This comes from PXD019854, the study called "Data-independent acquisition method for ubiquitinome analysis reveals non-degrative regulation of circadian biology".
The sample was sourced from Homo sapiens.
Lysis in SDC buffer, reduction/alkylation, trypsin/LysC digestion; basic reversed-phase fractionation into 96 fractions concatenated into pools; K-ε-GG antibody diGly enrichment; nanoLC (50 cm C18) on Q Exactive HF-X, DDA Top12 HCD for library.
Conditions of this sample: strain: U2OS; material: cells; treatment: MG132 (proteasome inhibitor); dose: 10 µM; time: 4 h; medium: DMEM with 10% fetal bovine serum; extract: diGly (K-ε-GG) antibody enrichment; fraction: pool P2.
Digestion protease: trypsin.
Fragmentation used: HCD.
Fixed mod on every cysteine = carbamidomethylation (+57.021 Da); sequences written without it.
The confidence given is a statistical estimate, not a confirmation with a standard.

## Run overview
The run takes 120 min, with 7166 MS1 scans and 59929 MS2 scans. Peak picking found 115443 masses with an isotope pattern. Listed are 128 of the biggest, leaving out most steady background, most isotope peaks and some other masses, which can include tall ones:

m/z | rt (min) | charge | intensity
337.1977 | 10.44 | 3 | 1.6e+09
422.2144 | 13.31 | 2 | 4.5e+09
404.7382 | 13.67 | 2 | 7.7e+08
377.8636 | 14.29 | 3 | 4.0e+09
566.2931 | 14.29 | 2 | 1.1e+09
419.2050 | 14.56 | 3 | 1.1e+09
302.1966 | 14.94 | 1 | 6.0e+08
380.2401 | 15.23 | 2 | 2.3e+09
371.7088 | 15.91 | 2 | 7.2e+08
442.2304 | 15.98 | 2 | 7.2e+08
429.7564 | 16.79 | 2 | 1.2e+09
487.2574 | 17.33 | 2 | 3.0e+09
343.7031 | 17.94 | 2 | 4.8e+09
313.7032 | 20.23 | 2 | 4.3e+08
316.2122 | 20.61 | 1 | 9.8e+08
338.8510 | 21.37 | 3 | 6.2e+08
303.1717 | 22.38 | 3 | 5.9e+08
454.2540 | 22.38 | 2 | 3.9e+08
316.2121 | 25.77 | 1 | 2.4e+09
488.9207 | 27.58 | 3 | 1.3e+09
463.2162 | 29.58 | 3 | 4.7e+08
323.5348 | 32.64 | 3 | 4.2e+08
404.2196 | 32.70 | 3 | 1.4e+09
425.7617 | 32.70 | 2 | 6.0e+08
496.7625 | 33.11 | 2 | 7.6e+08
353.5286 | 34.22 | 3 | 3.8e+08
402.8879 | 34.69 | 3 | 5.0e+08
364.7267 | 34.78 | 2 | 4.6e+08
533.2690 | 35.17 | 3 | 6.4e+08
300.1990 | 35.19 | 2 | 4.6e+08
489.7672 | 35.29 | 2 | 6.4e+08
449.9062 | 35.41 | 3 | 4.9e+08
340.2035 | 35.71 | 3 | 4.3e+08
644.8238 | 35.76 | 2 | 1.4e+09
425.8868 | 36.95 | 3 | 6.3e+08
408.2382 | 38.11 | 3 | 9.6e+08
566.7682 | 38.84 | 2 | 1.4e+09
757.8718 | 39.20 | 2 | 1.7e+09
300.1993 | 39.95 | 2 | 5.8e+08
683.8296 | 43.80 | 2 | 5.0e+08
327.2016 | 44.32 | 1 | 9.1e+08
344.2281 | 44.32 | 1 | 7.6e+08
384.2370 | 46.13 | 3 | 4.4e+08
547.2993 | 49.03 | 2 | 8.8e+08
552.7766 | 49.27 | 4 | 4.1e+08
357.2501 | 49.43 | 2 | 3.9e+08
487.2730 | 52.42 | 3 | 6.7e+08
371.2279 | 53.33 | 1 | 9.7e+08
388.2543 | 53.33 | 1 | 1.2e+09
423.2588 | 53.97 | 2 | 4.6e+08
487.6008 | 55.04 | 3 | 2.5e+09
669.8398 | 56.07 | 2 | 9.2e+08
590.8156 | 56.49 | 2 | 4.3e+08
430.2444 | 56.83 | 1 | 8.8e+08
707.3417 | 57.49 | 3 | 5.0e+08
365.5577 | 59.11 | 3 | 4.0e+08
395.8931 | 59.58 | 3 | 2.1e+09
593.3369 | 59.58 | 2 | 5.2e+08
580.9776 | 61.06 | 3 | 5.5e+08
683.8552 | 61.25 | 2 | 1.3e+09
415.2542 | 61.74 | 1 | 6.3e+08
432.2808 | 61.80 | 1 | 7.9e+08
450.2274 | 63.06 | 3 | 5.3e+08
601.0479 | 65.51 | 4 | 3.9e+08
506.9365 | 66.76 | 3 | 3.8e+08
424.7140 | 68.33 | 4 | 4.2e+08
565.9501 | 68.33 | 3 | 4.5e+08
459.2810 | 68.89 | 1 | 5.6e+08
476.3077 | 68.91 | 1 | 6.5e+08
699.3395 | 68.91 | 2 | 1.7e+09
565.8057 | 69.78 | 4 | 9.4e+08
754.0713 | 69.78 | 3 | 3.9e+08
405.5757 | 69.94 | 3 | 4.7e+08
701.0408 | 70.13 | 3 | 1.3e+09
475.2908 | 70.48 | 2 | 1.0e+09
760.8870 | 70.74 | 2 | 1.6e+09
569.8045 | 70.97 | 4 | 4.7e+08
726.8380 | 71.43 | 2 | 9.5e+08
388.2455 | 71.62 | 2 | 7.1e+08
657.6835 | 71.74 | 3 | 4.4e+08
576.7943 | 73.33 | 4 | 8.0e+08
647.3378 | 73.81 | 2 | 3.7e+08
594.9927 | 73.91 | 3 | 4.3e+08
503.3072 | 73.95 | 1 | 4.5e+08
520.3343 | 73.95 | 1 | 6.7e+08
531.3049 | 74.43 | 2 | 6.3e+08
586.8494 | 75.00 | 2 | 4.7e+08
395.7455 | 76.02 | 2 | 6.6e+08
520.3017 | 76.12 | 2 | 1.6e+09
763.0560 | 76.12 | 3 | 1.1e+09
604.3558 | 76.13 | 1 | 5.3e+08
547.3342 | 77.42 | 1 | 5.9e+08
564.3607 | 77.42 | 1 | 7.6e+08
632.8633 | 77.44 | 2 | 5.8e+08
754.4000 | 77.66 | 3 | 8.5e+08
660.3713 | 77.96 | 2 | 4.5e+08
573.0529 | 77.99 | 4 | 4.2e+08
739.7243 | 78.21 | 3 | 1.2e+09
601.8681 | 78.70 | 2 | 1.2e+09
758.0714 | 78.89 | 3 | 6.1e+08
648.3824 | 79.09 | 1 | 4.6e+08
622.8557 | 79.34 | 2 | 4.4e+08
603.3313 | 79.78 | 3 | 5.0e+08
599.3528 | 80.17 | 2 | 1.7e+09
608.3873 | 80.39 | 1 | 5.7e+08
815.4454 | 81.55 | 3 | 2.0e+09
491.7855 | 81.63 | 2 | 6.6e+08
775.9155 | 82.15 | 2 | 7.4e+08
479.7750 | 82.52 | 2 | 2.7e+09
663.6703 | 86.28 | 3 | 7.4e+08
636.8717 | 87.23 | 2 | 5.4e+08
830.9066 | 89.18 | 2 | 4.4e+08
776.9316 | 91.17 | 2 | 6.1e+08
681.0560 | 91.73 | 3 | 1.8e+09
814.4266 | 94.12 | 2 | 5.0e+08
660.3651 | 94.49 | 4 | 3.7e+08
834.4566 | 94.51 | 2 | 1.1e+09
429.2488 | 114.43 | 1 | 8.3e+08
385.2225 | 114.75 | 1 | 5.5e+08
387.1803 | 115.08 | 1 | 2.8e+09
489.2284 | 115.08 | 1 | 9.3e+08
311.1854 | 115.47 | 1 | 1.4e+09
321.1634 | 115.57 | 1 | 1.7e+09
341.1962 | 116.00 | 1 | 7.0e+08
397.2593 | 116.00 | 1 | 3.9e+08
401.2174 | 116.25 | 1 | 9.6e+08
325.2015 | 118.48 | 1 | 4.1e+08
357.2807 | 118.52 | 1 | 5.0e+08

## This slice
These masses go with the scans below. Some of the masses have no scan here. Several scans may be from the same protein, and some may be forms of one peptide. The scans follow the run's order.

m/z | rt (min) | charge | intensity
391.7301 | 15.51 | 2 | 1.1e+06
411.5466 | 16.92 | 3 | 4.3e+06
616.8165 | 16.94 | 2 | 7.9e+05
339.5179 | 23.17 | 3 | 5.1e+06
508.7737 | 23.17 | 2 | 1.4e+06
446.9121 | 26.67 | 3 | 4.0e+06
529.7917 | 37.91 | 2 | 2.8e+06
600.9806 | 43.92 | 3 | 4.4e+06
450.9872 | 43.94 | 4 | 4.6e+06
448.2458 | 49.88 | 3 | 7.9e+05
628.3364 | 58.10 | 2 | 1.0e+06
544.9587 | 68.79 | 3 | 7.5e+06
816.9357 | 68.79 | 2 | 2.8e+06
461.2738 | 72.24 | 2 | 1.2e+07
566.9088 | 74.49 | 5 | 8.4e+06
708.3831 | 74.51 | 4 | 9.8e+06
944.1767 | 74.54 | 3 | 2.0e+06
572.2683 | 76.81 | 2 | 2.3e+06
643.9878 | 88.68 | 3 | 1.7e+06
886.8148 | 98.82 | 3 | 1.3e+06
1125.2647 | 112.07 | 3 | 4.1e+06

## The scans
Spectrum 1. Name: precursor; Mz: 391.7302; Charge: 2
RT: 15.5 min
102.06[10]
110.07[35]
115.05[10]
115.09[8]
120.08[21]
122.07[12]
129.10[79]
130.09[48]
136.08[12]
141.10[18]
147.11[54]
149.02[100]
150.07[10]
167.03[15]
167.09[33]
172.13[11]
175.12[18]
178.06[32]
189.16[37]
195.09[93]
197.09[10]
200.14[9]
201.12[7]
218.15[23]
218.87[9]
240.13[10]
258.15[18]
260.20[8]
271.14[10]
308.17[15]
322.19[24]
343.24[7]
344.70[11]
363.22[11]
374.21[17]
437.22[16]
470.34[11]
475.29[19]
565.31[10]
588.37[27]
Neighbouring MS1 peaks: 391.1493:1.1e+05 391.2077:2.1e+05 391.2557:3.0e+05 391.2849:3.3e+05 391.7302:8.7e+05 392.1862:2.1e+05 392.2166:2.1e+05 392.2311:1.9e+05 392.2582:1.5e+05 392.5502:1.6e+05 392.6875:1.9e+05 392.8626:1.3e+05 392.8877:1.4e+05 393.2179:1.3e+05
Top hit: GHLSGLAK
Certainty: near certain, 98%
Source protein: Plectin (PLEC, Q15149)
Ions assigned:
b2 195.09
y1-H2O 129.10
y1 147.11
y1-NH3 130.09
immonium H 110.07
a2 167.09
y6 588.37
y2 218.15
y5 475.29
internal-LSG 258.15
b3 308.17
y7^2+ 363.22
internal-LSG-H2O 240.13
b6 565.31
y2-H2O 200.14
y2-NH3 201.12

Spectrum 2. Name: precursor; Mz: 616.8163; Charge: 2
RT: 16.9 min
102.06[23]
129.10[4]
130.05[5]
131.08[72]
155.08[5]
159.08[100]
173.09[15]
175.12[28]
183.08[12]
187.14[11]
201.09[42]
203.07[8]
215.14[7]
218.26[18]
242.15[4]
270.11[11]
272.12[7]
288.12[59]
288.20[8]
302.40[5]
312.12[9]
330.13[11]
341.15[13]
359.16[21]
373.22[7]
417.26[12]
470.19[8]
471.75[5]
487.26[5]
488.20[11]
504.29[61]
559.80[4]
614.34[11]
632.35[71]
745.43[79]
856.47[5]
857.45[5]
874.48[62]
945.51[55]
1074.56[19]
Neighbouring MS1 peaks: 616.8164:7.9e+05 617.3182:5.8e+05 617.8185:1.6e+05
Top hit: SAEAELQSK(gg)R
Certainty: near certain, 99%
Source protein: Plectin (PLEC, Q15149)
Ions assigned:
b2 159.08
y5 745.43
a2 131.08
y4 632.35
y6 874.48
y3 504.29
b3 288.12
y7 945.51
internal-AE 201.09
y1 175.12
immonium E 102.06
b4 359.16
y8 1074.56
internal-AE-CO 173.09
b4-H2O 341.15
y2 417.26
internal-AE-H2O 183.08
b5 488.20
internal-EAE 330.13
b3-H2O 270.11
y4-H2O 614.34
internal-EAE-H2O 312.12
b5-H2O 470.19
internal-AEA 272.12
y5^2+ 373.22
y6-H2O 856.47
y3-NH3 487.26
y6-NH3 857.45
internal-LQ 242.15

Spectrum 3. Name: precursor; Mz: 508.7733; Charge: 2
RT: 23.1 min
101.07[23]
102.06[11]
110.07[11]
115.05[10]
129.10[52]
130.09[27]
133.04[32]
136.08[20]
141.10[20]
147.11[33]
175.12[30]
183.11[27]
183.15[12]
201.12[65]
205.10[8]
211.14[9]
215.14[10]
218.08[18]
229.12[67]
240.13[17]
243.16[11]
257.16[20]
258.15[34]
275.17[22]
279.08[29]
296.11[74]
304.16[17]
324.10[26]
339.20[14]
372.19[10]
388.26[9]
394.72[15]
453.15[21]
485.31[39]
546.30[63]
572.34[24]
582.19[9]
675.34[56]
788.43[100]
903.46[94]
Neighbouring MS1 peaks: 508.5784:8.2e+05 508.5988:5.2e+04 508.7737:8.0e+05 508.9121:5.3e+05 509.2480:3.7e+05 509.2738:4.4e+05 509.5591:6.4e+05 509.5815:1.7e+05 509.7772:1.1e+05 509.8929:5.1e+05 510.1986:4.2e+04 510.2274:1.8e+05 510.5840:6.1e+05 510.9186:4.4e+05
Top hit: IDLEK(gg)ER
Certainty: near certain, 99%
Source protein: Ras-related protein Rab-21 (RAB21, Q9UL25)
Ions assigned:
y5 788.43
y6 903.46
b2 229.12
a2 201.12
y3 546.30
y4 675.34
y1 175.12
y2 304.16
y5^2+ 394.72
immonium E 102.06
internal-EK(gg) 372.19

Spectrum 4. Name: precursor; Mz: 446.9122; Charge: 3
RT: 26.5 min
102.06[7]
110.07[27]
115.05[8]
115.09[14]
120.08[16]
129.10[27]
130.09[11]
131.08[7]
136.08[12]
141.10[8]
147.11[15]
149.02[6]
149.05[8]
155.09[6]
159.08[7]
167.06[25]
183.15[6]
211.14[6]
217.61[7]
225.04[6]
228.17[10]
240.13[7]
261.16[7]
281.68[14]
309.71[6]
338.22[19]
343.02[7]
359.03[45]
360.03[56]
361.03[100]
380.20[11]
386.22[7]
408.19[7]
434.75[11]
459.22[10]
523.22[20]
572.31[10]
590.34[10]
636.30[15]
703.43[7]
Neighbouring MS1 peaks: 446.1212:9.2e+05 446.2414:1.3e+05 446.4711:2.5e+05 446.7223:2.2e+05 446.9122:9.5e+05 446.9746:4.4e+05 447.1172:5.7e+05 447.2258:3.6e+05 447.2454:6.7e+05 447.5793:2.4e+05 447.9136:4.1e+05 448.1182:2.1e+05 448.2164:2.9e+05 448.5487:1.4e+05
Top hit: HK(gg)PLLIDM(ox)NK
Certainty: near certain, 99%
Source protein: Plectin (PLEC, Q15149)
Ions assigned:
y1-H2O 129.10
immonium H 110.07
y4 523.22
y1 147.11
y5 636.30
y1-NH3 130.09
b2 380.20
y4-CH4SO 459.22
y5-CH4SO 572.31
b4 590.34
y2 261.16
y2^2+ 131.08
b5 703.43
y3 408.19

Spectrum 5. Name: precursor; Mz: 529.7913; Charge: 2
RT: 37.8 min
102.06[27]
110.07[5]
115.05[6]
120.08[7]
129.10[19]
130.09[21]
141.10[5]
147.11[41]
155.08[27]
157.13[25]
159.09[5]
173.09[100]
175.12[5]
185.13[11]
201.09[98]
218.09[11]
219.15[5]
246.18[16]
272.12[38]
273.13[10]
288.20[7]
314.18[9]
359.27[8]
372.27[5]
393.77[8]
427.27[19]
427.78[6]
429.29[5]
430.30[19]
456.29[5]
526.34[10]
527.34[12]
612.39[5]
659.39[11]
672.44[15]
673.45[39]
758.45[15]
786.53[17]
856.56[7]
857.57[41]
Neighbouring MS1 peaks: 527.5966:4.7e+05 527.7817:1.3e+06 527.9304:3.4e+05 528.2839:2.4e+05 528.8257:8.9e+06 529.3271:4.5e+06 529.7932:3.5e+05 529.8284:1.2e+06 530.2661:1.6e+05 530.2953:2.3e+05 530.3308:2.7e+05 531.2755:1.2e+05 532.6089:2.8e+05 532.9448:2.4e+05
Top hit: NWVK(gg)ELR
Certainty: likely, 75%
Not ruled out: something else, long shot, 25%
Source protein: Ras-related protein Rab-21 (RAB21, Q9UL25) (or a close relative), if the peptide is right
Ions assigned:
immonium E 102.06
y5 758.45
y4 659.39
a2 273.13
y2 288.20
immonium W 159.09
y1 175.12

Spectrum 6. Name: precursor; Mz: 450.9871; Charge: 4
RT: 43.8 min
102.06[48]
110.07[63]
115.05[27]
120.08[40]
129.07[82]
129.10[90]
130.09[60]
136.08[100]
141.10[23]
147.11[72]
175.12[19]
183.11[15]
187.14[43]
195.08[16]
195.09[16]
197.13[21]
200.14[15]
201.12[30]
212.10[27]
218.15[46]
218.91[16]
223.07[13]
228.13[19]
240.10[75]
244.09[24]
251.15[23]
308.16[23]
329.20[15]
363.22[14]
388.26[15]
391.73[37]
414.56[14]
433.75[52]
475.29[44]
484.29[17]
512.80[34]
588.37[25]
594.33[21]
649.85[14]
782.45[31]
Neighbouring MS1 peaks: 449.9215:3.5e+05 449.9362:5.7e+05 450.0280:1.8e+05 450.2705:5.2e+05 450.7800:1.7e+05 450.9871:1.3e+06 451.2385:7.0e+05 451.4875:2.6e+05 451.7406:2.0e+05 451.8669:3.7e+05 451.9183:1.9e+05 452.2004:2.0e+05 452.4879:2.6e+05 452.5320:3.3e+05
Compared with scan 1, this peptide measures about 1018.47 Da heavier. Recurring here: scan 1's y1, y2, y5, y6 and y7^2+.
Top hit: EQLNEYK(gg)GHLSGLAK
Certainty: near certain, 99%
Source protein: Plectin (PLEC, Q15149)
Ions assigned:
immonium Y 136.08
y1-H2O 129.10
b2-H2O 240.10
y1 147.11
immonium H 110.07
y1-NH3 130.09
a1 102.06
y2 218.15
y5 475.29
y8^2+ 391.73
y9^2+ 512.80
y8 782.45
y2-NH3 201.12
y6 588.37
internal-NE 244.09
internal-HL 251.15
y10^2+ 594.33
internal-LN 228.13
internal-GH 195.09
y2-H2O 200.14
y4 388.26
y11-H2O^2+ 649.85
y7^2+ 363.22

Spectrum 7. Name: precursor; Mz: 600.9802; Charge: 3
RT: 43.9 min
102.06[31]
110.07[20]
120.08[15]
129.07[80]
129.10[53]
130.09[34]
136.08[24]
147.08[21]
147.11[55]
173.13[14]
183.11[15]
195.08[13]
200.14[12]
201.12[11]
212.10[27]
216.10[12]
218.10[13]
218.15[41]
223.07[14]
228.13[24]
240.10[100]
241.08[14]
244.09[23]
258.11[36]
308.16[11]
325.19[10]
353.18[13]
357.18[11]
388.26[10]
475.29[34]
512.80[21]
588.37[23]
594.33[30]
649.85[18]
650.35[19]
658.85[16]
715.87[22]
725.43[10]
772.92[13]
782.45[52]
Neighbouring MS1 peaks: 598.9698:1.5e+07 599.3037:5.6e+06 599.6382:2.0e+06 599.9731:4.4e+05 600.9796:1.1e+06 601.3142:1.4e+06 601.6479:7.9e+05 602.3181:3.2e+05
The same neutral mass as scan 6, in a different charge state and at about the same time. Recurring here: scan 6's y1, y2, y4, y5, y6, y8, y9^2+ and y10^2+.
Top hit: EQLNEYK(gg)GHLSGLAK
Certainty: near certain, 99%
Source protein: Plectin (PLEC, Q15149)
Ions assigned:
b2-H2O 240.10
y1 147.11
y1-H2O 129.10
y8 782.45
y2 218.15
b2 258.11
y1-NH3 130.09
y5 475.29
a1 102.06
y10^2+ 594.33
internal-LN 228.13
immonium Y 136.08
internal-NE 244.09
y6 588.37
y12^2+ 715.87
y9^2+ 512.80
immonium H 110.07
y11-H2O^2+ iso1 650.35
y11-H2O^2+ 649.85
y11^2+ 658.85
b2-NH3 241.08
b3-H2O 353.18
internal-NE-CO 216.10
y2-H2O 200.14
y2-NH3 201.12
internal-LNE 357.18
y4 388.26
y7 725.43

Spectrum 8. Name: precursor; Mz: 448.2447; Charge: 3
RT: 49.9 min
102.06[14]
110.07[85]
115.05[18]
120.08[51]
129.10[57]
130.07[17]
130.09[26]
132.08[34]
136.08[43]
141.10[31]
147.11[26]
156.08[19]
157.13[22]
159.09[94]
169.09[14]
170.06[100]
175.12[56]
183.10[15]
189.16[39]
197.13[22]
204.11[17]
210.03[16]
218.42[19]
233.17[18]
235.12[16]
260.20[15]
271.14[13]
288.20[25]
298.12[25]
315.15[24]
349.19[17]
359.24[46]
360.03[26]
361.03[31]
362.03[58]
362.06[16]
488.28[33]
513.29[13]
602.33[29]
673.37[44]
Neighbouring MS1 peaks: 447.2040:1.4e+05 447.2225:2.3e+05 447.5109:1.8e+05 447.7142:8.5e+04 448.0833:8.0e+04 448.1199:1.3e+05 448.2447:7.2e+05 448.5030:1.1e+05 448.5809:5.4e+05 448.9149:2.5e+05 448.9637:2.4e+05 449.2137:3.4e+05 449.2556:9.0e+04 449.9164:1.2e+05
Top hit: WQLK(gg)ANEALR
Certainty: near certain, 99%
Source protein: Plectin (PLEC, Q15149)
Ions assigned:
immonium W 159.09
y1 175.12
y3 359.24
y6 673.37
y4 488.28
y5 602.33
y2 288.20
b2-NH3 298.12
b2 315.15
immonium E 102.06

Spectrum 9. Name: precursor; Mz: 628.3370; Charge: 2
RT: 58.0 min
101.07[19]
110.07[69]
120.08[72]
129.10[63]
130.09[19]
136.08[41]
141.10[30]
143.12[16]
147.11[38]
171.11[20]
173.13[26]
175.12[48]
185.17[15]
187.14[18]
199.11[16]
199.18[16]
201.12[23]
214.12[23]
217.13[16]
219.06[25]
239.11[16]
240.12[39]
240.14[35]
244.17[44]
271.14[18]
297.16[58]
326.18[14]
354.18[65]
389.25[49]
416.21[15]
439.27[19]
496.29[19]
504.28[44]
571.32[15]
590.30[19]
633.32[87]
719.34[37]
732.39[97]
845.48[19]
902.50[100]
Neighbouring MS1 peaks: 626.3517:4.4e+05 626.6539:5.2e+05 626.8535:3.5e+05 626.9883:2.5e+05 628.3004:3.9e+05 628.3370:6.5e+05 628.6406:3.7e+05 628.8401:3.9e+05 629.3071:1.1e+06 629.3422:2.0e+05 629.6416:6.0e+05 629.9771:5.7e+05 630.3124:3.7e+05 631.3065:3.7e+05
Top hit: (pyro)-QK(gg)GLVEDTLR
Certainty: near certain, 99%
Source protein: Plectin (PLEC, Q15149)
Ions assigned:
y8 902.50
y6 732.39
y5 633.32
b2 354.18
y3 389.25
y1 175.12
y4 504.28
y7 845.48
immonium Q 101.07
a2 326.18

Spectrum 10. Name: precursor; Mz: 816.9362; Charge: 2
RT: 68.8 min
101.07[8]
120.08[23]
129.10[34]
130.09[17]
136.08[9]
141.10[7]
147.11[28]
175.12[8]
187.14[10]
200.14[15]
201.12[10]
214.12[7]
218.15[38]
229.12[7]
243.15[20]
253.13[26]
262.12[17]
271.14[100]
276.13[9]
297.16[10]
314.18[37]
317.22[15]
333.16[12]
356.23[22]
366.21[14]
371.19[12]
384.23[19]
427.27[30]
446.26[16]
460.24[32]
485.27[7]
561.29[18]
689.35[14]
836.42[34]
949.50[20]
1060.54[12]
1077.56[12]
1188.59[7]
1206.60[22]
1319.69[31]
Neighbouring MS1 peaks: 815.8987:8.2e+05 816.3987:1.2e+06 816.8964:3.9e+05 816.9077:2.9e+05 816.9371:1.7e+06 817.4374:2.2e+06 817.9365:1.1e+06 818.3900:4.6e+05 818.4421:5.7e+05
Top hit: AK(gg)LEQLFQDEVAK
Certainty: near certain, 99%
Source protein: Plectin (PLEC, Q15149)
Ions assigned:
y2 218.15
b2 314.18
y7 836.42
y1-H2O 129.10
y11 1319.69
b3 427.27
y1 147.11
immonium F 120.08
y10 1206.60
internal-K(gg)L 356.23
y8 949.50
y5 561.29
y1-NH3 130.09
y4 446.26
y3 317.22
y2-H2O 200.14
y6 689.35
y9 1077.56
internal-LEQ 371.19
y9-NH3 1060.54
b2-NH3 297.16
y2-NH3 201.12
internal-FQ 276.13
immonium Q 101.07
internal-K(gg)LE 485.27
internal-EV 229.12
y10-H2O 1188.59

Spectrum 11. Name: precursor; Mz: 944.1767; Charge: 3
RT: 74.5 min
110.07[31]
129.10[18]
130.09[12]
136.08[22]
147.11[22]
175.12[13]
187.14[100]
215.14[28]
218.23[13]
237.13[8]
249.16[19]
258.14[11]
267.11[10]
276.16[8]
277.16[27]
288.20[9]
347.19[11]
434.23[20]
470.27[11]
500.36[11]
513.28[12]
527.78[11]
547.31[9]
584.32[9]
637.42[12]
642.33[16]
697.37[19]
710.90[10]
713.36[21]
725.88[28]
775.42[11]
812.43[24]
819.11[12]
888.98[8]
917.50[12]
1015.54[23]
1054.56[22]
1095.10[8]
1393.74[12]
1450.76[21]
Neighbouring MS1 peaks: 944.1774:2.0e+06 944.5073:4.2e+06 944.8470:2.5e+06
Top hit: LYVHEAVK(gg)AGVVGPELHEQLLSAEK
Certainty: near certain, 99%
Source protein: Plectin (PLEC, Q15149)
Ions assigned:
immonium H 110.07
y13^2+ 725.88
b2 277.16
b7 812.43
b8 1054.56
y1 147.11
immonium Y 136.08
y13 1450.76
b6 713.36
y4 434.23
y12^2+ 697.37
a2 249.16
y1-H2O 129.10
b5 642.33
y22^3+ 819.11
y12 1393.74
y1-NH3 130.09
b4 513.28
y8 917.50
y14^2+ 775.42
y3 347.19
internal-VK(gg)AG 470.27
y2-H2O 258.14
internal-HE 267.11
y5 547.31
y10^2+ 584.32
y2 276.16
b16^2+ 888.98
internal-VH 237.13
y20^2+ 1095.10

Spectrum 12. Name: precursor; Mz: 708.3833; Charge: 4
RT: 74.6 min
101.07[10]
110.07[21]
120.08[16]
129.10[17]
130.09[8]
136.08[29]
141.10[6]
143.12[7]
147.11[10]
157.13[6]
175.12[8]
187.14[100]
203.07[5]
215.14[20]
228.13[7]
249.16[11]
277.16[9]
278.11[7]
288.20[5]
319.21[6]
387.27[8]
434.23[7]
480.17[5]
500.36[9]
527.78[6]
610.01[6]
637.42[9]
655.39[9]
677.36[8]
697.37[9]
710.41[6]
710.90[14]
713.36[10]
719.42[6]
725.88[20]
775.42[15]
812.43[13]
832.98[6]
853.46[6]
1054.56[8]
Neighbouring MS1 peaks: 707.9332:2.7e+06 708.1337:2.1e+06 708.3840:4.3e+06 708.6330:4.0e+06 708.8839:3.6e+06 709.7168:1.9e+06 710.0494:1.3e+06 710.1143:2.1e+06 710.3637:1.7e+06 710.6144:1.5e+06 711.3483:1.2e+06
The same neutral mass as scan 11, at another charge and at about the same time. Shared peaks include scan 11's b2, b6, b7, y1, y4, y12^2+, y13^2+ and y14^2+.
Top hit: LYVHEAVK(gg)AGVVGPELHEQLLSAEK
Certainty: very likely, 90%
Source protein: Plectin (PLEC, Q15149)
Ions assigned:
immonium Y 136.08
immonium H 110.07
y13^2+ 725.88
y1-H2O 129.10
y14^2+ 775.42
b7 812.43
a2 249.16
y1 147.11
b6 713.36
immonium Q 101.07
y12^2+ 697.37
b2 277.16
y1-NH3 130.09
internal-AGV 228.13
y4 434.23
y16^2+ 853.46

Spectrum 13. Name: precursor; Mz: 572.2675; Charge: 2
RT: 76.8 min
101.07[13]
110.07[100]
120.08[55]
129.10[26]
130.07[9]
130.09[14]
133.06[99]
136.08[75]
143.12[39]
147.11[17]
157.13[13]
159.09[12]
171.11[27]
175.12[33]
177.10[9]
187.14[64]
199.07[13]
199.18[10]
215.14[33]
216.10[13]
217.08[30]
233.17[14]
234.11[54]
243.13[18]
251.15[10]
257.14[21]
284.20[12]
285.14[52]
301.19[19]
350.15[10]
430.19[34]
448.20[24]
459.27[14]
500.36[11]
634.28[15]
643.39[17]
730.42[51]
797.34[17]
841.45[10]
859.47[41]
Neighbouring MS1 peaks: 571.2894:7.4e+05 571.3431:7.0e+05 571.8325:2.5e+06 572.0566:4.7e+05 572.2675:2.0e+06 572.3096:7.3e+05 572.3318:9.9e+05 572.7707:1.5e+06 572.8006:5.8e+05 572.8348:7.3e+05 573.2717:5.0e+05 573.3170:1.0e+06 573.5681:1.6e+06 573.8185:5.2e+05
Top hit: HFYWYLTN
Certainty: near certain, 99%
Source protein: Plectin (PLEC, Q15149) (or a close relative)
Ions assigned:
immonium H 110.07
y1 133.06
immonium Y 136.08
internal-LT-CO 187.14
immonium F 120.08
y2 234.11
b2 285.14
b3-H2O 430.19
internal-LT 215.14
y2-NH3 217.08
b3 448.20
a2 257.14
b5 797.34
b4 634.28
y2-H2O 216.10
immonium W 159.09
internal-YW 350.15

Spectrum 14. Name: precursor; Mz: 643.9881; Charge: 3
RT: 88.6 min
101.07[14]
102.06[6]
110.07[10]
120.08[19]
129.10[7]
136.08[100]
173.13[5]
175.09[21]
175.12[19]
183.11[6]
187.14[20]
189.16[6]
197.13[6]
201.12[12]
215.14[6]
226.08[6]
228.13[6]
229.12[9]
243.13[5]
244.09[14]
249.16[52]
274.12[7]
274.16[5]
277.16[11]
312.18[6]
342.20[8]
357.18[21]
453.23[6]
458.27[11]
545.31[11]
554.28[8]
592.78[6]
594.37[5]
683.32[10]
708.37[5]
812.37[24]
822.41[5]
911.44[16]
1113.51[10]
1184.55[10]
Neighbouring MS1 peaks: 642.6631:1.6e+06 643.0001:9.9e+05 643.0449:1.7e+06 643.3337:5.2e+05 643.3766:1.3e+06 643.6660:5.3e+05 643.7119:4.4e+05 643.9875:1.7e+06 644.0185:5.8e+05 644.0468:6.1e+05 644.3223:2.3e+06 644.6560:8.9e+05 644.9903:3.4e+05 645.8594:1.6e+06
Top hit: YLQDLLAW(ox)VEENQHR
Certainty: very likely, 90%
Source protein: Plectin (PLEC, Q15149)
Ions assigned:
immonium Y 136.08
a2 249.16
y6 812.37
internal-LQD 357.18
y1 175.12
y7 911.44
internal-QD 244.09
immonium Q 101.07
internal-DL-CO 201.12
b2 277.16
y9 1184.55
y5 683.32
immonium H 110.07
y8 1113.51
internal-DL 229.12
internal-DLL 342.20
y4 554.28
internal-AW(ox) 274.12
y9^2+ 592.78
y2 312.18
immonium E 102.06

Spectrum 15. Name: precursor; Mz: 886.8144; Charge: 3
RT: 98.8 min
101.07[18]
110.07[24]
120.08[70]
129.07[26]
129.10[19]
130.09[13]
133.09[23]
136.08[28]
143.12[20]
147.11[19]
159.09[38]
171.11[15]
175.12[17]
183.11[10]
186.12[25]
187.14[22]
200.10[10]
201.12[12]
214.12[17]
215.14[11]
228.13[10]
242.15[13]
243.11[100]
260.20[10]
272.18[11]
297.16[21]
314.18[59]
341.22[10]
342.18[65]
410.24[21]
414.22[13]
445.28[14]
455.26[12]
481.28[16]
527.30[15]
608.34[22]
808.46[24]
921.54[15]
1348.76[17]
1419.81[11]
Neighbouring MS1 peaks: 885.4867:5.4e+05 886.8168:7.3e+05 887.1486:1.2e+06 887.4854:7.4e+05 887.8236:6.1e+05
Top hit: GANVIAGVWLEEAGQK(gg)LSIYNALK
Certainty: near certain, 99%
Source protein: Plectin (PLEC, Q15149)
Ions assigned:
b3 243.11
b4 342.18
a4 314.18
immonium W 159.09
immonium Y 136.08
b2 129.07
internal-NV-CO 186.12
y7 808.46
y5 608.34
y1 147.11
y1-H2O 129.10
a2 101.07
internal-NV 214.12
y11 1348.76
y8 921.54
y4 445.28
y1-NH3 130.09
internal-AGVW 414.22
internal-IAG 242.15
internal-LS 201.12
b5 455.26
y12 1419.81
y2 260.20
internal-AGV 228.13
internal-VIAG 341.22
internal-LS-H2O 183.11

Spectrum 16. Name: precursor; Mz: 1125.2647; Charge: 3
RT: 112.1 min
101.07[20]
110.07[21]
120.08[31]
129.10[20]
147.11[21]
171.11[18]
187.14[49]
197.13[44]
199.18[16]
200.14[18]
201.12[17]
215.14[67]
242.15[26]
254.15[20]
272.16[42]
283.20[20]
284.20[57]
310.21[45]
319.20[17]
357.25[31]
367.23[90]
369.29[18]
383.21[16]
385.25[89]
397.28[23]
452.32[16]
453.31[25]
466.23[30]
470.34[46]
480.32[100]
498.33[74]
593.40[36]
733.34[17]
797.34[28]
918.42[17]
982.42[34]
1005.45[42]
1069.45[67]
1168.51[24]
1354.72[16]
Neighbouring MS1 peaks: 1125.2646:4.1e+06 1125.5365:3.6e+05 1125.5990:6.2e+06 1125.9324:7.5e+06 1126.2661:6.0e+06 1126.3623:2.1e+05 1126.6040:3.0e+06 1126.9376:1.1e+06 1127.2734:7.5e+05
Top hit: LTLGLIWTIILHFQISDIQVSGQSEDM(ox)TAK
Certainty: very likely, 90%
Source protein: Plectin (PLEC, Q15149)
Ions assigned:
b5-H2O 480.32
b4-H2O 367.23
b4 385.25
b5 498.33
b2 215.14
y10 1069.45
internal-LGL 284.20
a2 187.14
a5 470.34
b3-H2O 310.21
b2-H2O 197.13
y10-CH4SO 1005.45
internal-TLG 272.16
b6-H2O 593.40
y9 982.42
immonium F 120.08
a4 357.25
y4 466.23
y7 797.34
internal-QI 242.15
y11 1168.51
internal-LGLI 397.28
immonium H 110.07
y1 147.11
immonium Q 101.07
internal-TLG-H2O 254.15
y1-H2O 129.10
internal-LG 171.11
y2-H2O 200.14
y3 319.20
y7-CH4SO 733.34
y17-NH3^2+ 918.42
y2-NH3 201.12

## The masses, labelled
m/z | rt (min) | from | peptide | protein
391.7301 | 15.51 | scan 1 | GHLSGLAK | PLEC
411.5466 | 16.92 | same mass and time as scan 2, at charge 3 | SAEAELQSK(gg)R | PLEC
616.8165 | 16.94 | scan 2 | SAEAELQSK(gg)R | PLEC
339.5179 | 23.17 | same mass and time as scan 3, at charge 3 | IDLEK(gg)ER | RAB21
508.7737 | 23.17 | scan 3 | IDLEK(gg)ER | RAB21
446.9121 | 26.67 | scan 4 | HK(gg)PLLIDM(ox)NK | PLEC
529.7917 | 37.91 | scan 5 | NWVK(gg)ELR (uncertain) | RAB21 (or a close relative), if the peptide is right
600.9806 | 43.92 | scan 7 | EQLNEYK(gg)GHLSGLAK | PLEC
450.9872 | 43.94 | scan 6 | EQLNEYK(gg)GHLSGLAK | PLEC
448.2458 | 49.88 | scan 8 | WQLK(gg)ANEALR | PLEC
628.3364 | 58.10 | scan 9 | (pyro)-QK(gg)GLVEDTLR | PLEC
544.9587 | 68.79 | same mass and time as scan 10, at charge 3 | AK(gg)LEQLFQDEVAK | PLEC
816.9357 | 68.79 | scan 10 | AK(gg)LEQLFQDEVAK | PLEC
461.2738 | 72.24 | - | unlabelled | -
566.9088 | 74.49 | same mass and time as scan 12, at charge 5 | LYVHEAVK(gg)AGVVGPELHEQLLSAEK | PLEC
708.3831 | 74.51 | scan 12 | LYVHEAVK(gg)AGVVGPELHEQLLSAEK | PLEC
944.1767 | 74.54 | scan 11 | LYVHEAVK(gg)AGVVGPELHEQLLSAEK | PLEC
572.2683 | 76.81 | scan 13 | HFYWYLTN | PLEC (or a close relative)
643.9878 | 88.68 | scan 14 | YLQDLLAW(ox)VEENQHR | PLEC
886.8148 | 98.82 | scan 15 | GANVIAGVWLEEAGQK(gg)LSIYNALK | PLEC
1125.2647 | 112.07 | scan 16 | LTLGLIWTIILHFQISDIQVSGQSEDM(ox)TAK | PLEC

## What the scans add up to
- Scans 1, 2, 4, 6, 7, 8, 9, 10, 11, 12, 13, 14, 15 and 16: 12 peptides of Plectin (PLEC, Q15149). These scans cover residues 69-76, 269-298, 337-346, 661-675, 909-923, 1710-1719, 1771-1780, 2046-2055, 2651-2663, 3159-3182 and 3544-3568 of its 4684 residues. 1 of the peptides could also come from a close relative.